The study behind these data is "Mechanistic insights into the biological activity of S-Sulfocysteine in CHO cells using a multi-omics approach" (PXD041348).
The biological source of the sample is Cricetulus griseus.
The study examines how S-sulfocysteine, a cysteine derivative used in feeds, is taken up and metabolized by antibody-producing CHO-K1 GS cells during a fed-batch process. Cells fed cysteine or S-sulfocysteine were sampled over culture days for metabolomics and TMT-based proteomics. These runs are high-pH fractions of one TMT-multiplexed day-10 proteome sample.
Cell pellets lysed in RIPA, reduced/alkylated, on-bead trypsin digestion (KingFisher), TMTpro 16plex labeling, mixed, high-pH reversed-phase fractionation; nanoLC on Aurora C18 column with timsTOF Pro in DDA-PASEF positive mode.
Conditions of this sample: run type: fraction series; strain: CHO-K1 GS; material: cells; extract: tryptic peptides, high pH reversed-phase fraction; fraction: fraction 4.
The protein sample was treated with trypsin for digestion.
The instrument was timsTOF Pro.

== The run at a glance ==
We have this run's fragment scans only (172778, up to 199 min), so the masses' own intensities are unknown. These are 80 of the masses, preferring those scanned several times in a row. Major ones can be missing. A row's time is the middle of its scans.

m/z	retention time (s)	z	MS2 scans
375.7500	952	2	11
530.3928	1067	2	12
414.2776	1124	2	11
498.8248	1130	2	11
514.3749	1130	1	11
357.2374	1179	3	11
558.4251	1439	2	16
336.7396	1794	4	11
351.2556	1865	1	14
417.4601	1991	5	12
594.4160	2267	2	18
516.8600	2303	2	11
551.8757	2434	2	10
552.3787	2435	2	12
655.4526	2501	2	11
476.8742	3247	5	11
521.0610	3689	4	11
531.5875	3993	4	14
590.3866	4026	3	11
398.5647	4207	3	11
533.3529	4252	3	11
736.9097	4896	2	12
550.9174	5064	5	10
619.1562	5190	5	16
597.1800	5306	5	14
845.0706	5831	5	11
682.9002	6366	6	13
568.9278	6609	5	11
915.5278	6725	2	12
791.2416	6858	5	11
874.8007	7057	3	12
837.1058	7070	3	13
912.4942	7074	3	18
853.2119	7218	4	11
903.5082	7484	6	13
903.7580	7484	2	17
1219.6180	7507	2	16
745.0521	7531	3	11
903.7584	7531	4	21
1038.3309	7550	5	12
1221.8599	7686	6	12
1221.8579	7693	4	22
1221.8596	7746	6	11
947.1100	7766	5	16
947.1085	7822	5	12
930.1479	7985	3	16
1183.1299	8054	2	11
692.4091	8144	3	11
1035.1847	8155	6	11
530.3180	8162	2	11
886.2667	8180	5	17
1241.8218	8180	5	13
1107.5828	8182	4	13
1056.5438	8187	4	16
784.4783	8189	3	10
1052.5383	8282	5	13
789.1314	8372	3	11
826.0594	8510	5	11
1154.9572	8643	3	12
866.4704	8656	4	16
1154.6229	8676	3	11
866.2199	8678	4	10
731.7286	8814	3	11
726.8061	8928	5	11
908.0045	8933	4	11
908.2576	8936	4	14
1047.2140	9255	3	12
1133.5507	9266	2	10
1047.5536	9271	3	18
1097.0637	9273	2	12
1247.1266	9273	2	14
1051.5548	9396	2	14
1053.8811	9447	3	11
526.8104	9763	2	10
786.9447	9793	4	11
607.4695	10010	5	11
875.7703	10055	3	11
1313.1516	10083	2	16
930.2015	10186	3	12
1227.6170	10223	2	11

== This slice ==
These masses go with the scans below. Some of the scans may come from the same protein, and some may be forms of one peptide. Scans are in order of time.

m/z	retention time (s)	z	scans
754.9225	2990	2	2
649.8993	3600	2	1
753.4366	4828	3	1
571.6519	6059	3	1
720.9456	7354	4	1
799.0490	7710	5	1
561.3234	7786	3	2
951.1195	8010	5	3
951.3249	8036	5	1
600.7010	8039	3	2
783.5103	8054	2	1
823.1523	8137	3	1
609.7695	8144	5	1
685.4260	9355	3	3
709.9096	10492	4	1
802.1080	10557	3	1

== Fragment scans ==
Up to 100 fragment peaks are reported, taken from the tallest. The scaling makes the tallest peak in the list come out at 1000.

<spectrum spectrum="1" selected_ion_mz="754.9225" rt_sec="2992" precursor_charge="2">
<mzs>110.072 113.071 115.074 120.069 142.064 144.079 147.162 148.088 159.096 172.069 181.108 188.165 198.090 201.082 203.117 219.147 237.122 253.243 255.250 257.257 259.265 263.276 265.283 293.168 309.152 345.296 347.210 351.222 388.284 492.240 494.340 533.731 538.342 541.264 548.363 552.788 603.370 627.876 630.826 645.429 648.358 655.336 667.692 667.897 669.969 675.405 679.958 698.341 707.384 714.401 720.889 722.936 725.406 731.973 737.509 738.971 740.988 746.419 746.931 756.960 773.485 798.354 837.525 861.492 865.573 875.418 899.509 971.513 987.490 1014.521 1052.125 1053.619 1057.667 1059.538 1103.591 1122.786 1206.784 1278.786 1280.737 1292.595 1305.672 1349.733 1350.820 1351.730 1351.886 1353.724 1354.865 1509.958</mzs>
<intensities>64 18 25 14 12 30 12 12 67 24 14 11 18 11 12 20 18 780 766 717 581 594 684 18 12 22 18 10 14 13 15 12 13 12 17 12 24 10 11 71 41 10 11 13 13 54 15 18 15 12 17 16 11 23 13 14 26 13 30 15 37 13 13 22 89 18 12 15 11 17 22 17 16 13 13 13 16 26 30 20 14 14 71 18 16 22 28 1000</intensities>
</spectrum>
First choice: [TMTpro]-TGNAWHSK[TMTpro]
Conf.: 90%
From: Poly [ADP-ribose] polymerase 1 (PARP1, Q9R152)
Annotated peaks:
110.072,H immonium
538.342,y2
648.358,b4
675.405,y3
746.419,p-NH3 2+
861.492,y4
971.513,b6
1103.591,y7

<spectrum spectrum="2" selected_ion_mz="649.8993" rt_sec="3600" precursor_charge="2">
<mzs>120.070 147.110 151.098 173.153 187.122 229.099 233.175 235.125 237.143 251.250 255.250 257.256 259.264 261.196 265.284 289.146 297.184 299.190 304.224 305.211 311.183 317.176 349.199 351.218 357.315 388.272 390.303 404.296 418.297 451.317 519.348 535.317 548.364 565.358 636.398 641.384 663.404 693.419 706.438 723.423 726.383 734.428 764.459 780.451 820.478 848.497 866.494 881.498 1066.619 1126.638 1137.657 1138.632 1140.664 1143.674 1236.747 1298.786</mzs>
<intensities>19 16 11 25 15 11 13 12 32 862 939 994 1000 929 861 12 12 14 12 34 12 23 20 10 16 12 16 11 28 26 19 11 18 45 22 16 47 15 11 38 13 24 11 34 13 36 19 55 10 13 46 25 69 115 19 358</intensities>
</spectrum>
First choice: [TMTpro]-LTGSANK[TMTpro]
Conf.: 90%
From: a variant or close relative of Poly [ADP-ribose] polymerase 1 (PARP1, Q9R152)
Annotated peaks:
305.211,cleaved tag
390.303,a1
418.297,b1
451.317,y1
519.348,b2
548.364,a3
565.358,y2
636.398,y3
641.384,p-NH3 2+
663.404,b4
706.438,a5
723.423,y4
734.428,b5
780.451,y5
881.498,y6
1298.786,p

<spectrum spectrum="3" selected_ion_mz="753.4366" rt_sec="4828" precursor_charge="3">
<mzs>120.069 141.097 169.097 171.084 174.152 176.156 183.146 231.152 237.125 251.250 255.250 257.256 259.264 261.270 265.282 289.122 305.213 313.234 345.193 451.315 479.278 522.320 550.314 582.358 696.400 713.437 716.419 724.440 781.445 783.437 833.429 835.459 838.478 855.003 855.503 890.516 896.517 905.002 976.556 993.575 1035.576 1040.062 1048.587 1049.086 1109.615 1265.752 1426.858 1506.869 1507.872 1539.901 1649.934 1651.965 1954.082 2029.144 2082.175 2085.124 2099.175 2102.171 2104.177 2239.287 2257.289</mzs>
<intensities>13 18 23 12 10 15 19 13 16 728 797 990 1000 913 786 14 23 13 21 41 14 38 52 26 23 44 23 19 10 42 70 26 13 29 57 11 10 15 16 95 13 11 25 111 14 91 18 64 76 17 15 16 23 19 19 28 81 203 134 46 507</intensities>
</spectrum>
First choice: [TMTpro]-SSAPADK[TMTpro]PLSNMK[TMTpro]
Conf.: 90%
From: a variant or close relative of Poly [ADP-ribose] polymerase 1 (PARP1, Q9R152)
Annotated peaks:
305.213,cleaved tag
451.315,y1
479.278,b2
522.320,a3
550.314,b3
582.358,y2
696.400,y3
713.437,y7 2+
783.437,y4
833.429,b6
855.003,y10 2+
855.503,y10 2+ isotope
890.516,y11 2+
896.517,y5
976.556,y6-NH3
993.575,y6

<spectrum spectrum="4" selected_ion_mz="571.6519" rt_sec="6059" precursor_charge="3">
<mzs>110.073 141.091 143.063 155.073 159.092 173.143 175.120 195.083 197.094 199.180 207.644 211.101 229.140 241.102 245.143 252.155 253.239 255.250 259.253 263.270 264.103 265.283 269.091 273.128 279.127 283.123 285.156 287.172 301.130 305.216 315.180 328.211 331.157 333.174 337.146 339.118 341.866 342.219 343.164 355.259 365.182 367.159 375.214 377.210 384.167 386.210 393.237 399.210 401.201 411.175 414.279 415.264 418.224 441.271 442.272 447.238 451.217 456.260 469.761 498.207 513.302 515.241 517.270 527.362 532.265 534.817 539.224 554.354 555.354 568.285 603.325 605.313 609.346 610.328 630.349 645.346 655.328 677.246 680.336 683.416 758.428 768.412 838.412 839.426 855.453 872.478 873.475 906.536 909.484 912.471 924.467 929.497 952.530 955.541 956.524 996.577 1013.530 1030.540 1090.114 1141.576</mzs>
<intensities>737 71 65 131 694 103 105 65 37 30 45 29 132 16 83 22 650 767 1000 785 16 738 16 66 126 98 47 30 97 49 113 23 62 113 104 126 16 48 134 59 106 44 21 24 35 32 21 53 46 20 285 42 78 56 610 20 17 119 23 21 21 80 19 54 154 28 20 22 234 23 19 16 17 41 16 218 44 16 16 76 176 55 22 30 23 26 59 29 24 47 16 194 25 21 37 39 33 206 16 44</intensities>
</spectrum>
First choice: [TMTpro]-HLQTGNLLNWGR
Conf.: 99%
From: Glutamate--cysteine ligase regulatory subunit (Gclm, A0A8C2LMV7)
Annotated peaks:
110.073,H immonium
159.092,W immonium
175.120,y1
285.156,GNL internal
305.216,cleaved tag
401.201,y3-NH3
414.279,a1
418.224,y3
442.272,b1
469.761,b6-NH3 2+
515.241,y4-NH3
527.362,a2
532.265,y4
534.817,b7 2+
555.354,b2
645.346,y5
683.416,b3
758.428,y6
855.453,y7-NH3
872.478,y7
912.471,y8-NH3
929.497,y8
955.541,b6
1013.530,y9-NH3
1030.540,y9
1141.576,y10-NH3

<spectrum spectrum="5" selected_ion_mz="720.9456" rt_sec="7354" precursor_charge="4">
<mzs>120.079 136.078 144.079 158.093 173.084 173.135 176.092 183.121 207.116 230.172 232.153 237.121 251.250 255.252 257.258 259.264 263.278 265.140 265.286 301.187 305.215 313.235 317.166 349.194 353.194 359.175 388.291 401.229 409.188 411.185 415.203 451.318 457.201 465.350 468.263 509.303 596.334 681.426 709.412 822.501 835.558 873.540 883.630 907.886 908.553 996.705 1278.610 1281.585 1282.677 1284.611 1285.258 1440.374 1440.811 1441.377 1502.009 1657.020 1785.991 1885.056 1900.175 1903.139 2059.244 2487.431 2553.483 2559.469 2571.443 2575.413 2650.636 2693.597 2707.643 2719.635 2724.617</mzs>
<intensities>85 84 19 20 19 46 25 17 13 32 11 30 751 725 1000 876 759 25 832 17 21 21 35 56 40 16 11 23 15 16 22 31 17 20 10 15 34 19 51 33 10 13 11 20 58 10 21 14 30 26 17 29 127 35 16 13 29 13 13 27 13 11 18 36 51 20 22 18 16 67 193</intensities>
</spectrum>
First choice: [TMTpro]-GFSLLSAEDK[TMTpro]EVLK[TMTpro]K[TMTpro]
Conf.: 90%
From: Poly [ADP-ribose] polymerase 1 (PARP1, Q9R152)
Annotated peaks:
120.079,F immonium
305.215,cleaved tag
451.318,y1
509.303,b2
596.334,b3
681.426,a4
709.412,b4
822.501,b5
883.630,y2
996.705,y3
1785.991,b11
1885.056,b12
2059.244,y10

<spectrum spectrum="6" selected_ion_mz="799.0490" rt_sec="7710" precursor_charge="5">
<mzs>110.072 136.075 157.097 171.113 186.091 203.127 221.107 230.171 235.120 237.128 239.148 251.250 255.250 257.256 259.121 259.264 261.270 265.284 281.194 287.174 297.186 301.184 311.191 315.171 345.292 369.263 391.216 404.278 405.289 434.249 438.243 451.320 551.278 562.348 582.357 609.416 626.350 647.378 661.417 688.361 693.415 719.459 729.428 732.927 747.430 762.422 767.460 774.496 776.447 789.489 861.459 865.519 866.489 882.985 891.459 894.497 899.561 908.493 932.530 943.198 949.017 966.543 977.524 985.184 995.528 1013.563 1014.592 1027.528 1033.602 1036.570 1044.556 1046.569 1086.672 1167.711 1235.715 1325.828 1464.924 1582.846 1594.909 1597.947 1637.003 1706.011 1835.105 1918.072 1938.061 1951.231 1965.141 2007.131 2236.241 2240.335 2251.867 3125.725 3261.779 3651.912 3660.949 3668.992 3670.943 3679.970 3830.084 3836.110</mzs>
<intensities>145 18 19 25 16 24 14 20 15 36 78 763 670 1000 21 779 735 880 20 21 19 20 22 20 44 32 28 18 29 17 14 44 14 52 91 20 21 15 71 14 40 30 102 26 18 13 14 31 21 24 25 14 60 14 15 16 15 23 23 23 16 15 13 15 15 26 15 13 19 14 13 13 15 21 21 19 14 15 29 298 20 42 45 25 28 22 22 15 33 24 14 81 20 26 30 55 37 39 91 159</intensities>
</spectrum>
First choice: [TMTpro]-VGTVIGSNK[TMTpro]LEQMPSK[TMTpro]EDAVEHFMK[TMTpro]
Conf.: 90%
From: Poly [ADP-ribose] polymerase 1 (PARP1, Q9R152)
Annotated peaks:
110.072,H immonium
404.278,b1
451.320,y1
562.348,b3
582.357,y2
661.417,b4
729.428,y3
774.496,b5
789.489,b10 2+
866.489,y4
966.543,b19 3+
977.524,y5-H2O
995.528,y5
1013.563,y12 2+
1014.592,b8-H2O
1464.924,b9
1835.105,b12
3125.725,b21

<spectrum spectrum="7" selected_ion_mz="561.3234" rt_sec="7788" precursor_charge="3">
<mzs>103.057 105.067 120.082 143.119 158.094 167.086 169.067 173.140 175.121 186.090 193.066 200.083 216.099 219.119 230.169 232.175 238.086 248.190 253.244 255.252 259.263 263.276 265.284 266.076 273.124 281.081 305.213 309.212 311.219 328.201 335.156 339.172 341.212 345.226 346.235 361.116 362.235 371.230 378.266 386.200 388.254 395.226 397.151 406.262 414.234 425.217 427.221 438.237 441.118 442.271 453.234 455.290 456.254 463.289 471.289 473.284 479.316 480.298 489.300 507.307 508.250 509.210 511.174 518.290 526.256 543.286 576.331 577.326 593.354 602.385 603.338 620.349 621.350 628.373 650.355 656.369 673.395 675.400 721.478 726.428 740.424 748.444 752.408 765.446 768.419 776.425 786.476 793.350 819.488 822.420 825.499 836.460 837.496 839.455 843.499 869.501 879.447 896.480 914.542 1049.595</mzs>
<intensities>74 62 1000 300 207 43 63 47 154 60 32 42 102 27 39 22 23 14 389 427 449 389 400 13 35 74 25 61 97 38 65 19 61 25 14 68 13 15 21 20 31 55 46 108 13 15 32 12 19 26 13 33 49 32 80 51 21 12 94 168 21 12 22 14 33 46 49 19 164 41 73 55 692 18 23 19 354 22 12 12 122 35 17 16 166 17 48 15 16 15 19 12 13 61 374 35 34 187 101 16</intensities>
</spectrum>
First choice: [TMTpro]-TTNFAGILSQGLR
Conf.: 99%
From: Poly [ADP-ribose] polymerase 1 (PARP1, Q9R152)
Annotated peaks:
120.082,F immonium
158.094,y1-NH3
175.121,y1
216.099,TN internal
305.213,cleaved tag
328.201,y3-NH3
345.226,y3
371.230,GILS internal
378.266,a1
386.200,LSQG internal
406.262,b1
456.254,y4-NH3
473.284,y4
479.316,a2
489.300,b2-H2O
507.307,b2
543.286,y5-NH3
593.354,a3
603.338,b3-H2O
621.350,b3
656.369,y6-NH3
673.395,y6
740.424,a4
768.419,b4
786.476,y7
822.420,b5-NH3
825.499,y8-H2O
839.455,b5
843.499,y8
879.447,b6-NH3
896.480,b6
914.542,y9

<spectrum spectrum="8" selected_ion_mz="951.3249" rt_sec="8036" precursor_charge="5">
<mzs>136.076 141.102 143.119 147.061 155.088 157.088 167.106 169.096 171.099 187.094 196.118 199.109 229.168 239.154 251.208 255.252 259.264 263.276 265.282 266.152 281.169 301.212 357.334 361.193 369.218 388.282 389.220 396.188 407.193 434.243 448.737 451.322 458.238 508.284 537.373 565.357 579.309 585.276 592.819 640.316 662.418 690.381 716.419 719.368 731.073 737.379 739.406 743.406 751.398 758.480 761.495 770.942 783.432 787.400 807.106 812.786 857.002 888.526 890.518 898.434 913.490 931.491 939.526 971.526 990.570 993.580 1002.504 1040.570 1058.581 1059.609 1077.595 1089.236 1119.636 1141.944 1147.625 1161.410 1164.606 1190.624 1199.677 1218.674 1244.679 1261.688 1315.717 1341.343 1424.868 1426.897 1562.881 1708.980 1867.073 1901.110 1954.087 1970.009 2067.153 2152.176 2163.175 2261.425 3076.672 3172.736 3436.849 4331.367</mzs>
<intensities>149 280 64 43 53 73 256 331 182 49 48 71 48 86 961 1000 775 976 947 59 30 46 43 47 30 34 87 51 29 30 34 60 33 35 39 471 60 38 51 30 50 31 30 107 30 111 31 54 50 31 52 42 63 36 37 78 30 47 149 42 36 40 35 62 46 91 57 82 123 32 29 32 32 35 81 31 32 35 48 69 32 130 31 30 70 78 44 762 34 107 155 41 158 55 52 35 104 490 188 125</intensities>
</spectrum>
Against scan 3, the neutral mass is about 2494.30 Da heavier. The peaks in common include that scan's y1, y4, y6 and y11 2+.
First choice: [TMTpro]-IFPPETSAPAPPAPPPSVTSAPTAVNSSAPADK[TMTpro]PLSNMK[TMTpro]
Conf.: 90%
From: a variant or close relative of Poly [ADP-ribose] polymerase 1 (PARP1, Q9R152)
Annotated peaks:
266.152,PAP internal
451.322,y1
537.373,a2
565.357,b2
579.309,PPPSVT internal
662.418,b3
770.942,y8 2+
783.432,y4
812.786,y18 3+
888.526,b5
890.518,y11 2+
993.580,y6
1058.581,b7-H2O
1119.636,y16 2+
1147.625,b8
1218.674,y18 2+
1244.679,b9
1315.717,b10
1562.881,b13-H2O
1708.980,y10
1867.073,y12
1954.087,y13
3172.736,y26

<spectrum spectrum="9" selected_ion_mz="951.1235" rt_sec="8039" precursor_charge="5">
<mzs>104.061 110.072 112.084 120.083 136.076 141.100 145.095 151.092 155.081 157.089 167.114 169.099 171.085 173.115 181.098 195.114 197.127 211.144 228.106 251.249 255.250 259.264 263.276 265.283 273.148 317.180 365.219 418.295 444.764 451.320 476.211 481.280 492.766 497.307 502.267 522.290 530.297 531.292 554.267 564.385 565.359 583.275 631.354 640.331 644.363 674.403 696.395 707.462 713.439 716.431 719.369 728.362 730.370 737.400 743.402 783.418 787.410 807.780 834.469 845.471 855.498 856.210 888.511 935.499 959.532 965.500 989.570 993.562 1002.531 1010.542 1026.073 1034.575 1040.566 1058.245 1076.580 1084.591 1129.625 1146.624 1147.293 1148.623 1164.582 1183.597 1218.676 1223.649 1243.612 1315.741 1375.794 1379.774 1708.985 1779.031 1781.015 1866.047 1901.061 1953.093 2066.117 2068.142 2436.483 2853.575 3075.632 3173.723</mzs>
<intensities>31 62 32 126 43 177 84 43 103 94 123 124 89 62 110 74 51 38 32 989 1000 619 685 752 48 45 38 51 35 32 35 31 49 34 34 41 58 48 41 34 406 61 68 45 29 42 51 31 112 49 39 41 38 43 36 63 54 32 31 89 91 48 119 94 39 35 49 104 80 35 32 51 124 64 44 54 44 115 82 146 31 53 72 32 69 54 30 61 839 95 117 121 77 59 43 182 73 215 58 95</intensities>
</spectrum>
First choice: [TMTpro]-IFPPETSAPAPPAPPPSVTSAPTAVNSSAPADK[TMTpro]PLSN[Ammonia-loss]M[Oxidation]K[TMTpro]
Conf.: 30%
Not ruled out: other - 70%
From: a variant or close relative of Poly [ADP-ribose] polymerase 1 (PARP1, Q9R152), if the peptide is right
Annotated peaks:
120.083,F immonium
418.295,b1
451.320,y1
565.359,b2
845.471,y10-H2O 2+
888.511,b5
989.570,b6
1076.580,b7
1129.625,b8-H2O
1315.741,b10
1779.031,y11
1866.047,y12
1953.093,y13

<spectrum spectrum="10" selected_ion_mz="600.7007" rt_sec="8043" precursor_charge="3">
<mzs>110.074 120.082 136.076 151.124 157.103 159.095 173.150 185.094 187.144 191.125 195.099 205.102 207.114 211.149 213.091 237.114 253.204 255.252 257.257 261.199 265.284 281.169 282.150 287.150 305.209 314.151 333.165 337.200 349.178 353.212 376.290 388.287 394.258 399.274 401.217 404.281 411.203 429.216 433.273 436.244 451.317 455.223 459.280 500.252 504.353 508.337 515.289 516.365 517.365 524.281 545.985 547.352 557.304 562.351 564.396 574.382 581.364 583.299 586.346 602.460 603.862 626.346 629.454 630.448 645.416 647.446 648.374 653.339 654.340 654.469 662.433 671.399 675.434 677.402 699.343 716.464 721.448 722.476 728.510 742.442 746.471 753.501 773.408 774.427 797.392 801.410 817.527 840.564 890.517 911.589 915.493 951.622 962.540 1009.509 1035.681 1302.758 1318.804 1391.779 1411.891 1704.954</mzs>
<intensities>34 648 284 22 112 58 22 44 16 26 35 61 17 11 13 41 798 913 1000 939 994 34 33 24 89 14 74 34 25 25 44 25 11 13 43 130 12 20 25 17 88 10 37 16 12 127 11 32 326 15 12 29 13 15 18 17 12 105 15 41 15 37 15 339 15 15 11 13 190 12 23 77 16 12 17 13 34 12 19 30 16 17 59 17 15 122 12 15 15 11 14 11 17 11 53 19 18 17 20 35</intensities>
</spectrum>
First choice: [TMTpro]-VIIPPSFAYGK[TMTpro]
Conf.: 99%
From: peptidylprolyl isomerase (Fkbp7, A0A9J7G6D0)
Annotated peaks:
120.082,F immonium
136.076,Y immonium
376.290,a1
404.281,b1
451.317,y1
500.252,PPSFA internal
508.337,y2
517.365,b2
602.460,a3
630.448,b3
671.399,y3
742.442,y4
911.589,b6

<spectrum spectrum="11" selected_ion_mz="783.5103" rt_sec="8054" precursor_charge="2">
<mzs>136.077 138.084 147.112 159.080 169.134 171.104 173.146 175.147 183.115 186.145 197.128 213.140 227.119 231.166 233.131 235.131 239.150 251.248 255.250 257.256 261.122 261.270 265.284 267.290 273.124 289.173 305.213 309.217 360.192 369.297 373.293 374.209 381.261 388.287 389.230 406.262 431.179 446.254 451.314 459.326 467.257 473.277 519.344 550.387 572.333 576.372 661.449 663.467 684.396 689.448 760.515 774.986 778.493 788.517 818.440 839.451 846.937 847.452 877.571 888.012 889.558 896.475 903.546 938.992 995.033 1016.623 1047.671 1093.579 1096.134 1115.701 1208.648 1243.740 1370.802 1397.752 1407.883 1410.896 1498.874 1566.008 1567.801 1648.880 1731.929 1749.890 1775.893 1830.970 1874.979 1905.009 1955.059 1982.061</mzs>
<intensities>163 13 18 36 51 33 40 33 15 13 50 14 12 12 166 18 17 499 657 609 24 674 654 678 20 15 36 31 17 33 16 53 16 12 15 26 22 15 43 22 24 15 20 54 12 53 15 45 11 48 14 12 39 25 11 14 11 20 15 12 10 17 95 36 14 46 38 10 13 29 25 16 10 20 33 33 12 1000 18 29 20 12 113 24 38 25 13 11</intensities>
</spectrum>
First choice: [TMTpro]-TLGLVDIVK[TMTpro]
Conf.: 90%
From: Poly [ADP-ribose] polymerase 1 (PARP1, Q9R152)
Annotated peaks:
305.213,cleaved tag
406.262,b1
451.314,y1
519.344,b2
550.387,y2
576.372,b3
663.467,y3
689.448,b4
774.986,p-NH3 2+
778.493,y4
788.517,b5
877.571,y5
903.546,b6
1016.623,b7
1047.671,y7
1115.701,b8
1566.008,p

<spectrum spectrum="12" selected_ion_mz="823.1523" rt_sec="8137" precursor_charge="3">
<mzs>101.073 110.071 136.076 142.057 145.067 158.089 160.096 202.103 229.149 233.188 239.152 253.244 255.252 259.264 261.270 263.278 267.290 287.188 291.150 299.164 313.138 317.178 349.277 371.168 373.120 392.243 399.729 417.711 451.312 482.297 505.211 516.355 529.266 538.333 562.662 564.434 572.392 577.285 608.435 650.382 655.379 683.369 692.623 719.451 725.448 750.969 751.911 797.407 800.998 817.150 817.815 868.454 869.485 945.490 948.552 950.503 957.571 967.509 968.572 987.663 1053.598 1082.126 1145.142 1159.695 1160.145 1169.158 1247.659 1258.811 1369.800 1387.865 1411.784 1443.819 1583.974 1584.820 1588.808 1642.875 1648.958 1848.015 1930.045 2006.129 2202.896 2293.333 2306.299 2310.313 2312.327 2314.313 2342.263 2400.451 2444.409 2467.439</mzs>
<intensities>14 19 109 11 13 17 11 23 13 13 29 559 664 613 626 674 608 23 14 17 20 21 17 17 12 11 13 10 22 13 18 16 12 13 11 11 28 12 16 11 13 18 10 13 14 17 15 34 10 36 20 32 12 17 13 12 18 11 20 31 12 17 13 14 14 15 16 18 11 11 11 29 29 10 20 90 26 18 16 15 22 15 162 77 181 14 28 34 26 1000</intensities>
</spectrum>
First choice: [TMTpro]-SYQNAVLEDIFK[TMTpro]K[TMTpro]
Conf.: 90%
From: peptidylprolyl isomerase (Fkbp7, A0A9J7G6D0)
Annotated peaks:
136.076,Y immonium
392.243,b1
451.312,y1
572.392,y4 2+
655.379,a3
683.369,b3
750.969,y7 2+
797.407,b4
817.150,p-H2O 3+
868.454,b5
948.552,y11-NH3 2+
950.503,b6-NH3
967.509,b6
1258.811,y5
1387.865,y6
1584.820,b11
2467.439,p

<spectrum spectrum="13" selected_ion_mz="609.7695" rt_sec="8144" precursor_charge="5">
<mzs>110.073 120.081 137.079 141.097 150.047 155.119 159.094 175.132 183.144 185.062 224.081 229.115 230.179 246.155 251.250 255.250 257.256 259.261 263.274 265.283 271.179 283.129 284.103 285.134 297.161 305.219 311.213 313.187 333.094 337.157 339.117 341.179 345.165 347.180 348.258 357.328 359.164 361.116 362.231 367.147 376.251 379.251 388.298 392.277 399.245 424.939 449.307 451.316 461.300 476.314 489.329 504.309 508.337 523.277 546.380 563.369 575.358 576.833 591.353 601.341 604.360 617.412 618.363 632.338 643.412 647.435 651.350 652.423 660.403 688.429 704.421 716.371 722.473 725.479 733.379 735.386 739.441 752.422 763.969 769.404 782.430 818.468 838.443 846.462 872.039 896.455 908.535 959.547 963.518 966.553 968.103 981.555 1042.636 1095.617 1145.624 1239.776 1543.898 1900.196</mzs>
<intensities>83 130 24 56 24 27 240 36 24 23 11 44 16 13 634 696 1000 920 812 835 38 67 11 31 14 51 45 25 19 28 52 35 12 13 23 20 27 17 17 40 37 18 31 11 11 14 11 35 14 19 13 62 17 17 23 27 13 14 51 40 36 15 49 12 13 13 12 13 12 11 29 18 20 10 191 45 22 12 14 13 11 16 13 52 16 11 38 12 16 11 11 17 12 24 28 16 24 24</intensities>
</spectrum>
First choice: [TMTpro]-AQNDLIWNIK[TMTpro]DELK[TMTpro]K[TMTpro]
Conf.: 90%
From: Poly [ADP-ribose] polymerase 1 (PARP1, Q9R152)
Annotated peaks:
159.094,W immonium
348.258,a1
376.251,b1
451.316,y1
476.314,a2
504.309,b2
733.379,b4
818.468,a5
846.462,b5
959.547,b6
1145.624,b7
1900.196,y8

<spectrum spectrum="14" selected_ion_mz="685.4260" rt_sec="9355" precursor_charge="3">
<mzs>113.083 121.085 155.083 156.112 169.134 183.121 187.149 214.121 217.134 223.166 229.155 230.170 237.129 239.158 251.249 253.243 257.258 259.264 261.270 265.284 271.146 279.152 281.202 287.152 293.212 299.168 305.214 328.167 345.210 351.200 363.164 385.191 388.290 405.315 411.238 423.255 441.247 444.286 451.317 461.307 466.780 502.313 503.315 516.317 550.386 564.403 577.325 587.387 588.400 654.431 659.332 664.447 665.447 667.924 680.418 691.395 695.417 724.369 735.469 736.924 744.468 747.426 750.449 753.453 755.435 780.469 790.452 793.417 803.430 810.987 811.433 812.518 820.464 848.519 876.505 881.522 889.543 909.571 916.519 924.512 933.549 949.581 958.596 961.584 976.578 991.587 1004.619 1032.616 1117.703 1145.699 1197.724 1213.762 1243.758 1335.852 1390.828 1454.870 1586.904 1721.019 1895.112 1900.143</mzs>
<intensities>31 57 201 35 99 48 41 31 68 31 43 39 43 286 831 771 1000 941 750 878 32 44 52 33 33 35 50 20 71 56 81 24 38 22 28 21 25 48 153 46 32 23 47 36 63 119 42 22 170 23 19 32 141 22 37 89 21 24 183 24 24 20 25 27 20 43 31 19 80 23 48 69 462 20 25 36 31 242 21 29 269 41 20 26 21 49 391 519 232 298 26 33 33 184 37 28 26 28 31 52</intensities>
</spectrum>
First choice: none found

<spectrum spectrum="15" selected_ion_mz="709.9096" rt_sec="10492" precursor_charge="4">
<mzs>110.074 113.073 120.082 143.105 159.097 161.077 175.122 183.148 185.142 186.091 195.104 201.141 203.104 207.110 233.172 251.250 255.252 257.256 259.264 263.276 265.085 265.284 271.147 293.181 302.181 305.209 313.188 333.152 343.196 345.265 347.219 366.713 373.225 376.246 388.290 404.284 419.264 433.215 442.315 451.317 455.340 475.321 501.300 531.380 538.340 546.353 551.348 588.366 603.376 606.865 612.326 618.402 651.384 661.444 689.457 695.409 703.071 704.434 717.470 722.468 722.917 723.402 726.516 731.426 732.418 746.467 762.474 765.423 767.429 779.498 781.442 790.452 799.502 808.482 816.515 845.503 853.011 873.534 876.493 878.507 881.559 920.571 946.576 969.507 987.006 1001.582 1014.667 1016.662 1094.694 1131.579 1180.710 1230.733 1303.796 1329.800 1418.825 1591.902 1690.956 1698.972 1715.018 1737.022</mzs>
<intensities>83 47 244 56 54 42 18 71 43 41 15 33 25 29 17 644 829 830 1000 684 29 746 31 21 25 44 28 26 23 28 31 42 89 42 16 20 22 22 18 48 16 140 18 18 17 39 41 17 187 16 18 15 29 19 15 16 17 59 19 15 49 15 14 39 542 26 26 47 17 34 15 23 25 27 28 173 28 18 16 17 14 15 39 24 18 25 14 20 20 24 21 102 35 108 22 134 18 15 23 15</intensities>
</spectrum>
First choice: [TMTpro]-AVQELVGMIFDVESMK[TMTpro]K[TMTpro]
Conf.: 99%
From: Poly [ADP-ribose] polymerase 1 (PARP1, Q9R152)
Annotated peaks:
120.082,F immonium
376.246,b1
442.315,y2 2+
451.317,y1
475.321,b2
551.348,y4 2+
603.376,b3
606.865,y5-H2O 2+
651.384,SMK[TMTpro] internal
722.917,y7 2+
732.418,b4
845.503,b5
1001.582,b7
1014.667,y3
1230.733,y5
1329.800,y6
1591.902,y8

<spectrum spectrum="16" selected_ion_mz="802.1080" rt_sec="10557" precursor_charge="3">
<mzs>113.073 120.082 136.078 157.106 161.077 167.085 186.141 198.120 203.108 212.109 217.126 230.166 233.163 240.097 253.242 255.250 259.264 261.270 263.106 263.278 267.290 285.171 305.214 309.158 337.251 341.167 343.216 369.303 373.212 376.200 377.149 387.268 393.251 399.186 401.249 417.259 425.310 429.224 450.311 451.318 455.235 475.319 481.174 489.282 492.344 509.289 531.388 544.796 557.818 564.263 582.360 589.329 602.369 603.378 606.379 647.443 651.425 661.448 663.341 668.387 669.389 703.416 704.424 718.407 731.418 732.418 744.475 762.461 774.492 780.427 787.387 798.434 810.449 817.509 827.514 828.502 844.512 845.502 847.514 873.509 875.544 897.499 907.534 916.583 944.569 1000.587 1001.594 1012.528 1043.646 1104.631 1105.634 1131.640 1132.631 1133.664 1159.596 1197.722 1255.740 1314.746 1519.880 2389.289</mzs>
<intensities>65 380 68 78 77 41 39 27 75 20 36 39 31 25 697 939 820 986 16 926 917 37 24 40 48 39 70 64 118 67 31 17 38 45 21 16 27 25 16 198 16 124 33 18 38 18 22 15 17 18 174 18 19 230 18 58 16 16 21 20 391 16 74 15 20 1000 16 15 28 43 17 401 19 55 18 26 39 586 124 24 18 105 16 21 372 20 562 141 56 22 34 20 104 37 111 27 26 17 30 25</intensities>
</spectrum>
Compared with scan 15, this peptide measures about 432.31 Da lighter. The peaks in common include that scan's b2, b3, b4, b5, b7 and y1. Moved by the same mass: scan 15's y3 to 582.360 (y2 here), y5 to 798.434 (y4 here), y6 to 897.499 (y5 here), y8 to 1159.596 (y7 here).
First choice: [TMTpro]-AVQELVGMIFDVESMK[TMTpro]
Conf.: 99%
From: Poly [ADP-ribose] polymerase 1 (PARP1, Q9R152)
Annotated peaks:
120.082,F immonium
305.214,cleaved tag
451.318,y1
475.319,b2
582.360,y2
603.378,b3
669.389,y3
704.424,a4
732.418,b4
780.427,y4-H2O
798.434,y4
817.509,a5
845.502,b5
897.499,y5
944.569,b6
1001.594,b7
1012.528,y6
1104.631,a8
1132.631,b8
1159.596,y7

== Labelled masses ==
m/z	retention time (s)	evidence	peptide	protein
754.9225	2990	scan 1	[TMTpro]-TGNAWHSK[TMTpro]	PARP1
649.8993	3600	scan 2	[TMTpro]-LTGSANK[TMTpro]	a variant or close relative of PARP1
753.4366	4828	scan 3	[TMTpro]-SSAPADK[TMTpro]PLSNMK[TMTpro]	a variant or close relative of PARP1
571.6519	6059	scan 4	[TMTpro]-HLQTGNLLNWGR	Gclm
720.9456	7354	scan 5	[TMTpro]-GFSLLSAEDK[TMTpro]EVLK[TMTpro]K[TMTpro]	PARP1
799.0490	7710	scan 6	[TMTpro]-VGTVIGSNK[TMTpro]LEQMPSK[TMTpro]EDAVEHFMK[TMTpro]	PARP1
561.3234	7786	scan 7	[TMTpro]-TTNFAGILSQGLR	PARP1
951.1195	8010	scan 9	[TMTpro]-IFPPETSAPAPPAPPPSVTSAPTAVNSSAPADK[TMTpro]PLSN[Ammonia-loss]M[Oxidation]K[TMTpro] (only a guess)	a variant or close relative of PARP1, if the peptide is right
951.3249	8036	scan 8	[TMTpro]-IFPPETSAPAPPAPPPSVTSAPTAVNSSAPADK[TMTpro]PLSNMK[TMTpro]	a variant or close relative of PARP1
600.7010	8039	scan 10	[TMTpro]-VIIPPSFAYGK[TMTpro]	Fkbp7
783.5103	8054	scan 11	[TMTpro]-TLGLVDIVK[TMTpro]	PARP1
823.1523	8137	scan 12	[TMTpro]-SYQNAVLEDIFK[TMTpro]K[TMTpro]	Fkbp7
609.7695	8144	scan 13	[TMTpro]-AQNDLIWNIK[TMTpro]DELK[TMTpro]K[TMTpro]	PARP1
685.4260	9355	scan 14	not assigned	-
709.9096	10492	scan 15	[TMTpro]-AVQELVGMIFDVESMK[TMTpro]K[TMTpro]	PARP1
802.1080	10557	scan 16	[TMTpro]-AVQELVGMIFDVESMK[TMTpro]	PARP1

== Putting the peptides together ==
- Scans 1, 2, 3, 5, 6, 7, 8, 11, 13, 15 and 16: 11 peptides of Poly [ADP-ribose] polymerase 1 (PARP1, Q9R152) or of its close relatives. Scan 9 may belong here too.
- Scans 10 and 12: 2 peptides of peptidylprolyl isomerase (Fkbp7, A0A9J7G6D0). These scans cover residues 139-149 and 216-228 of its 250 residues.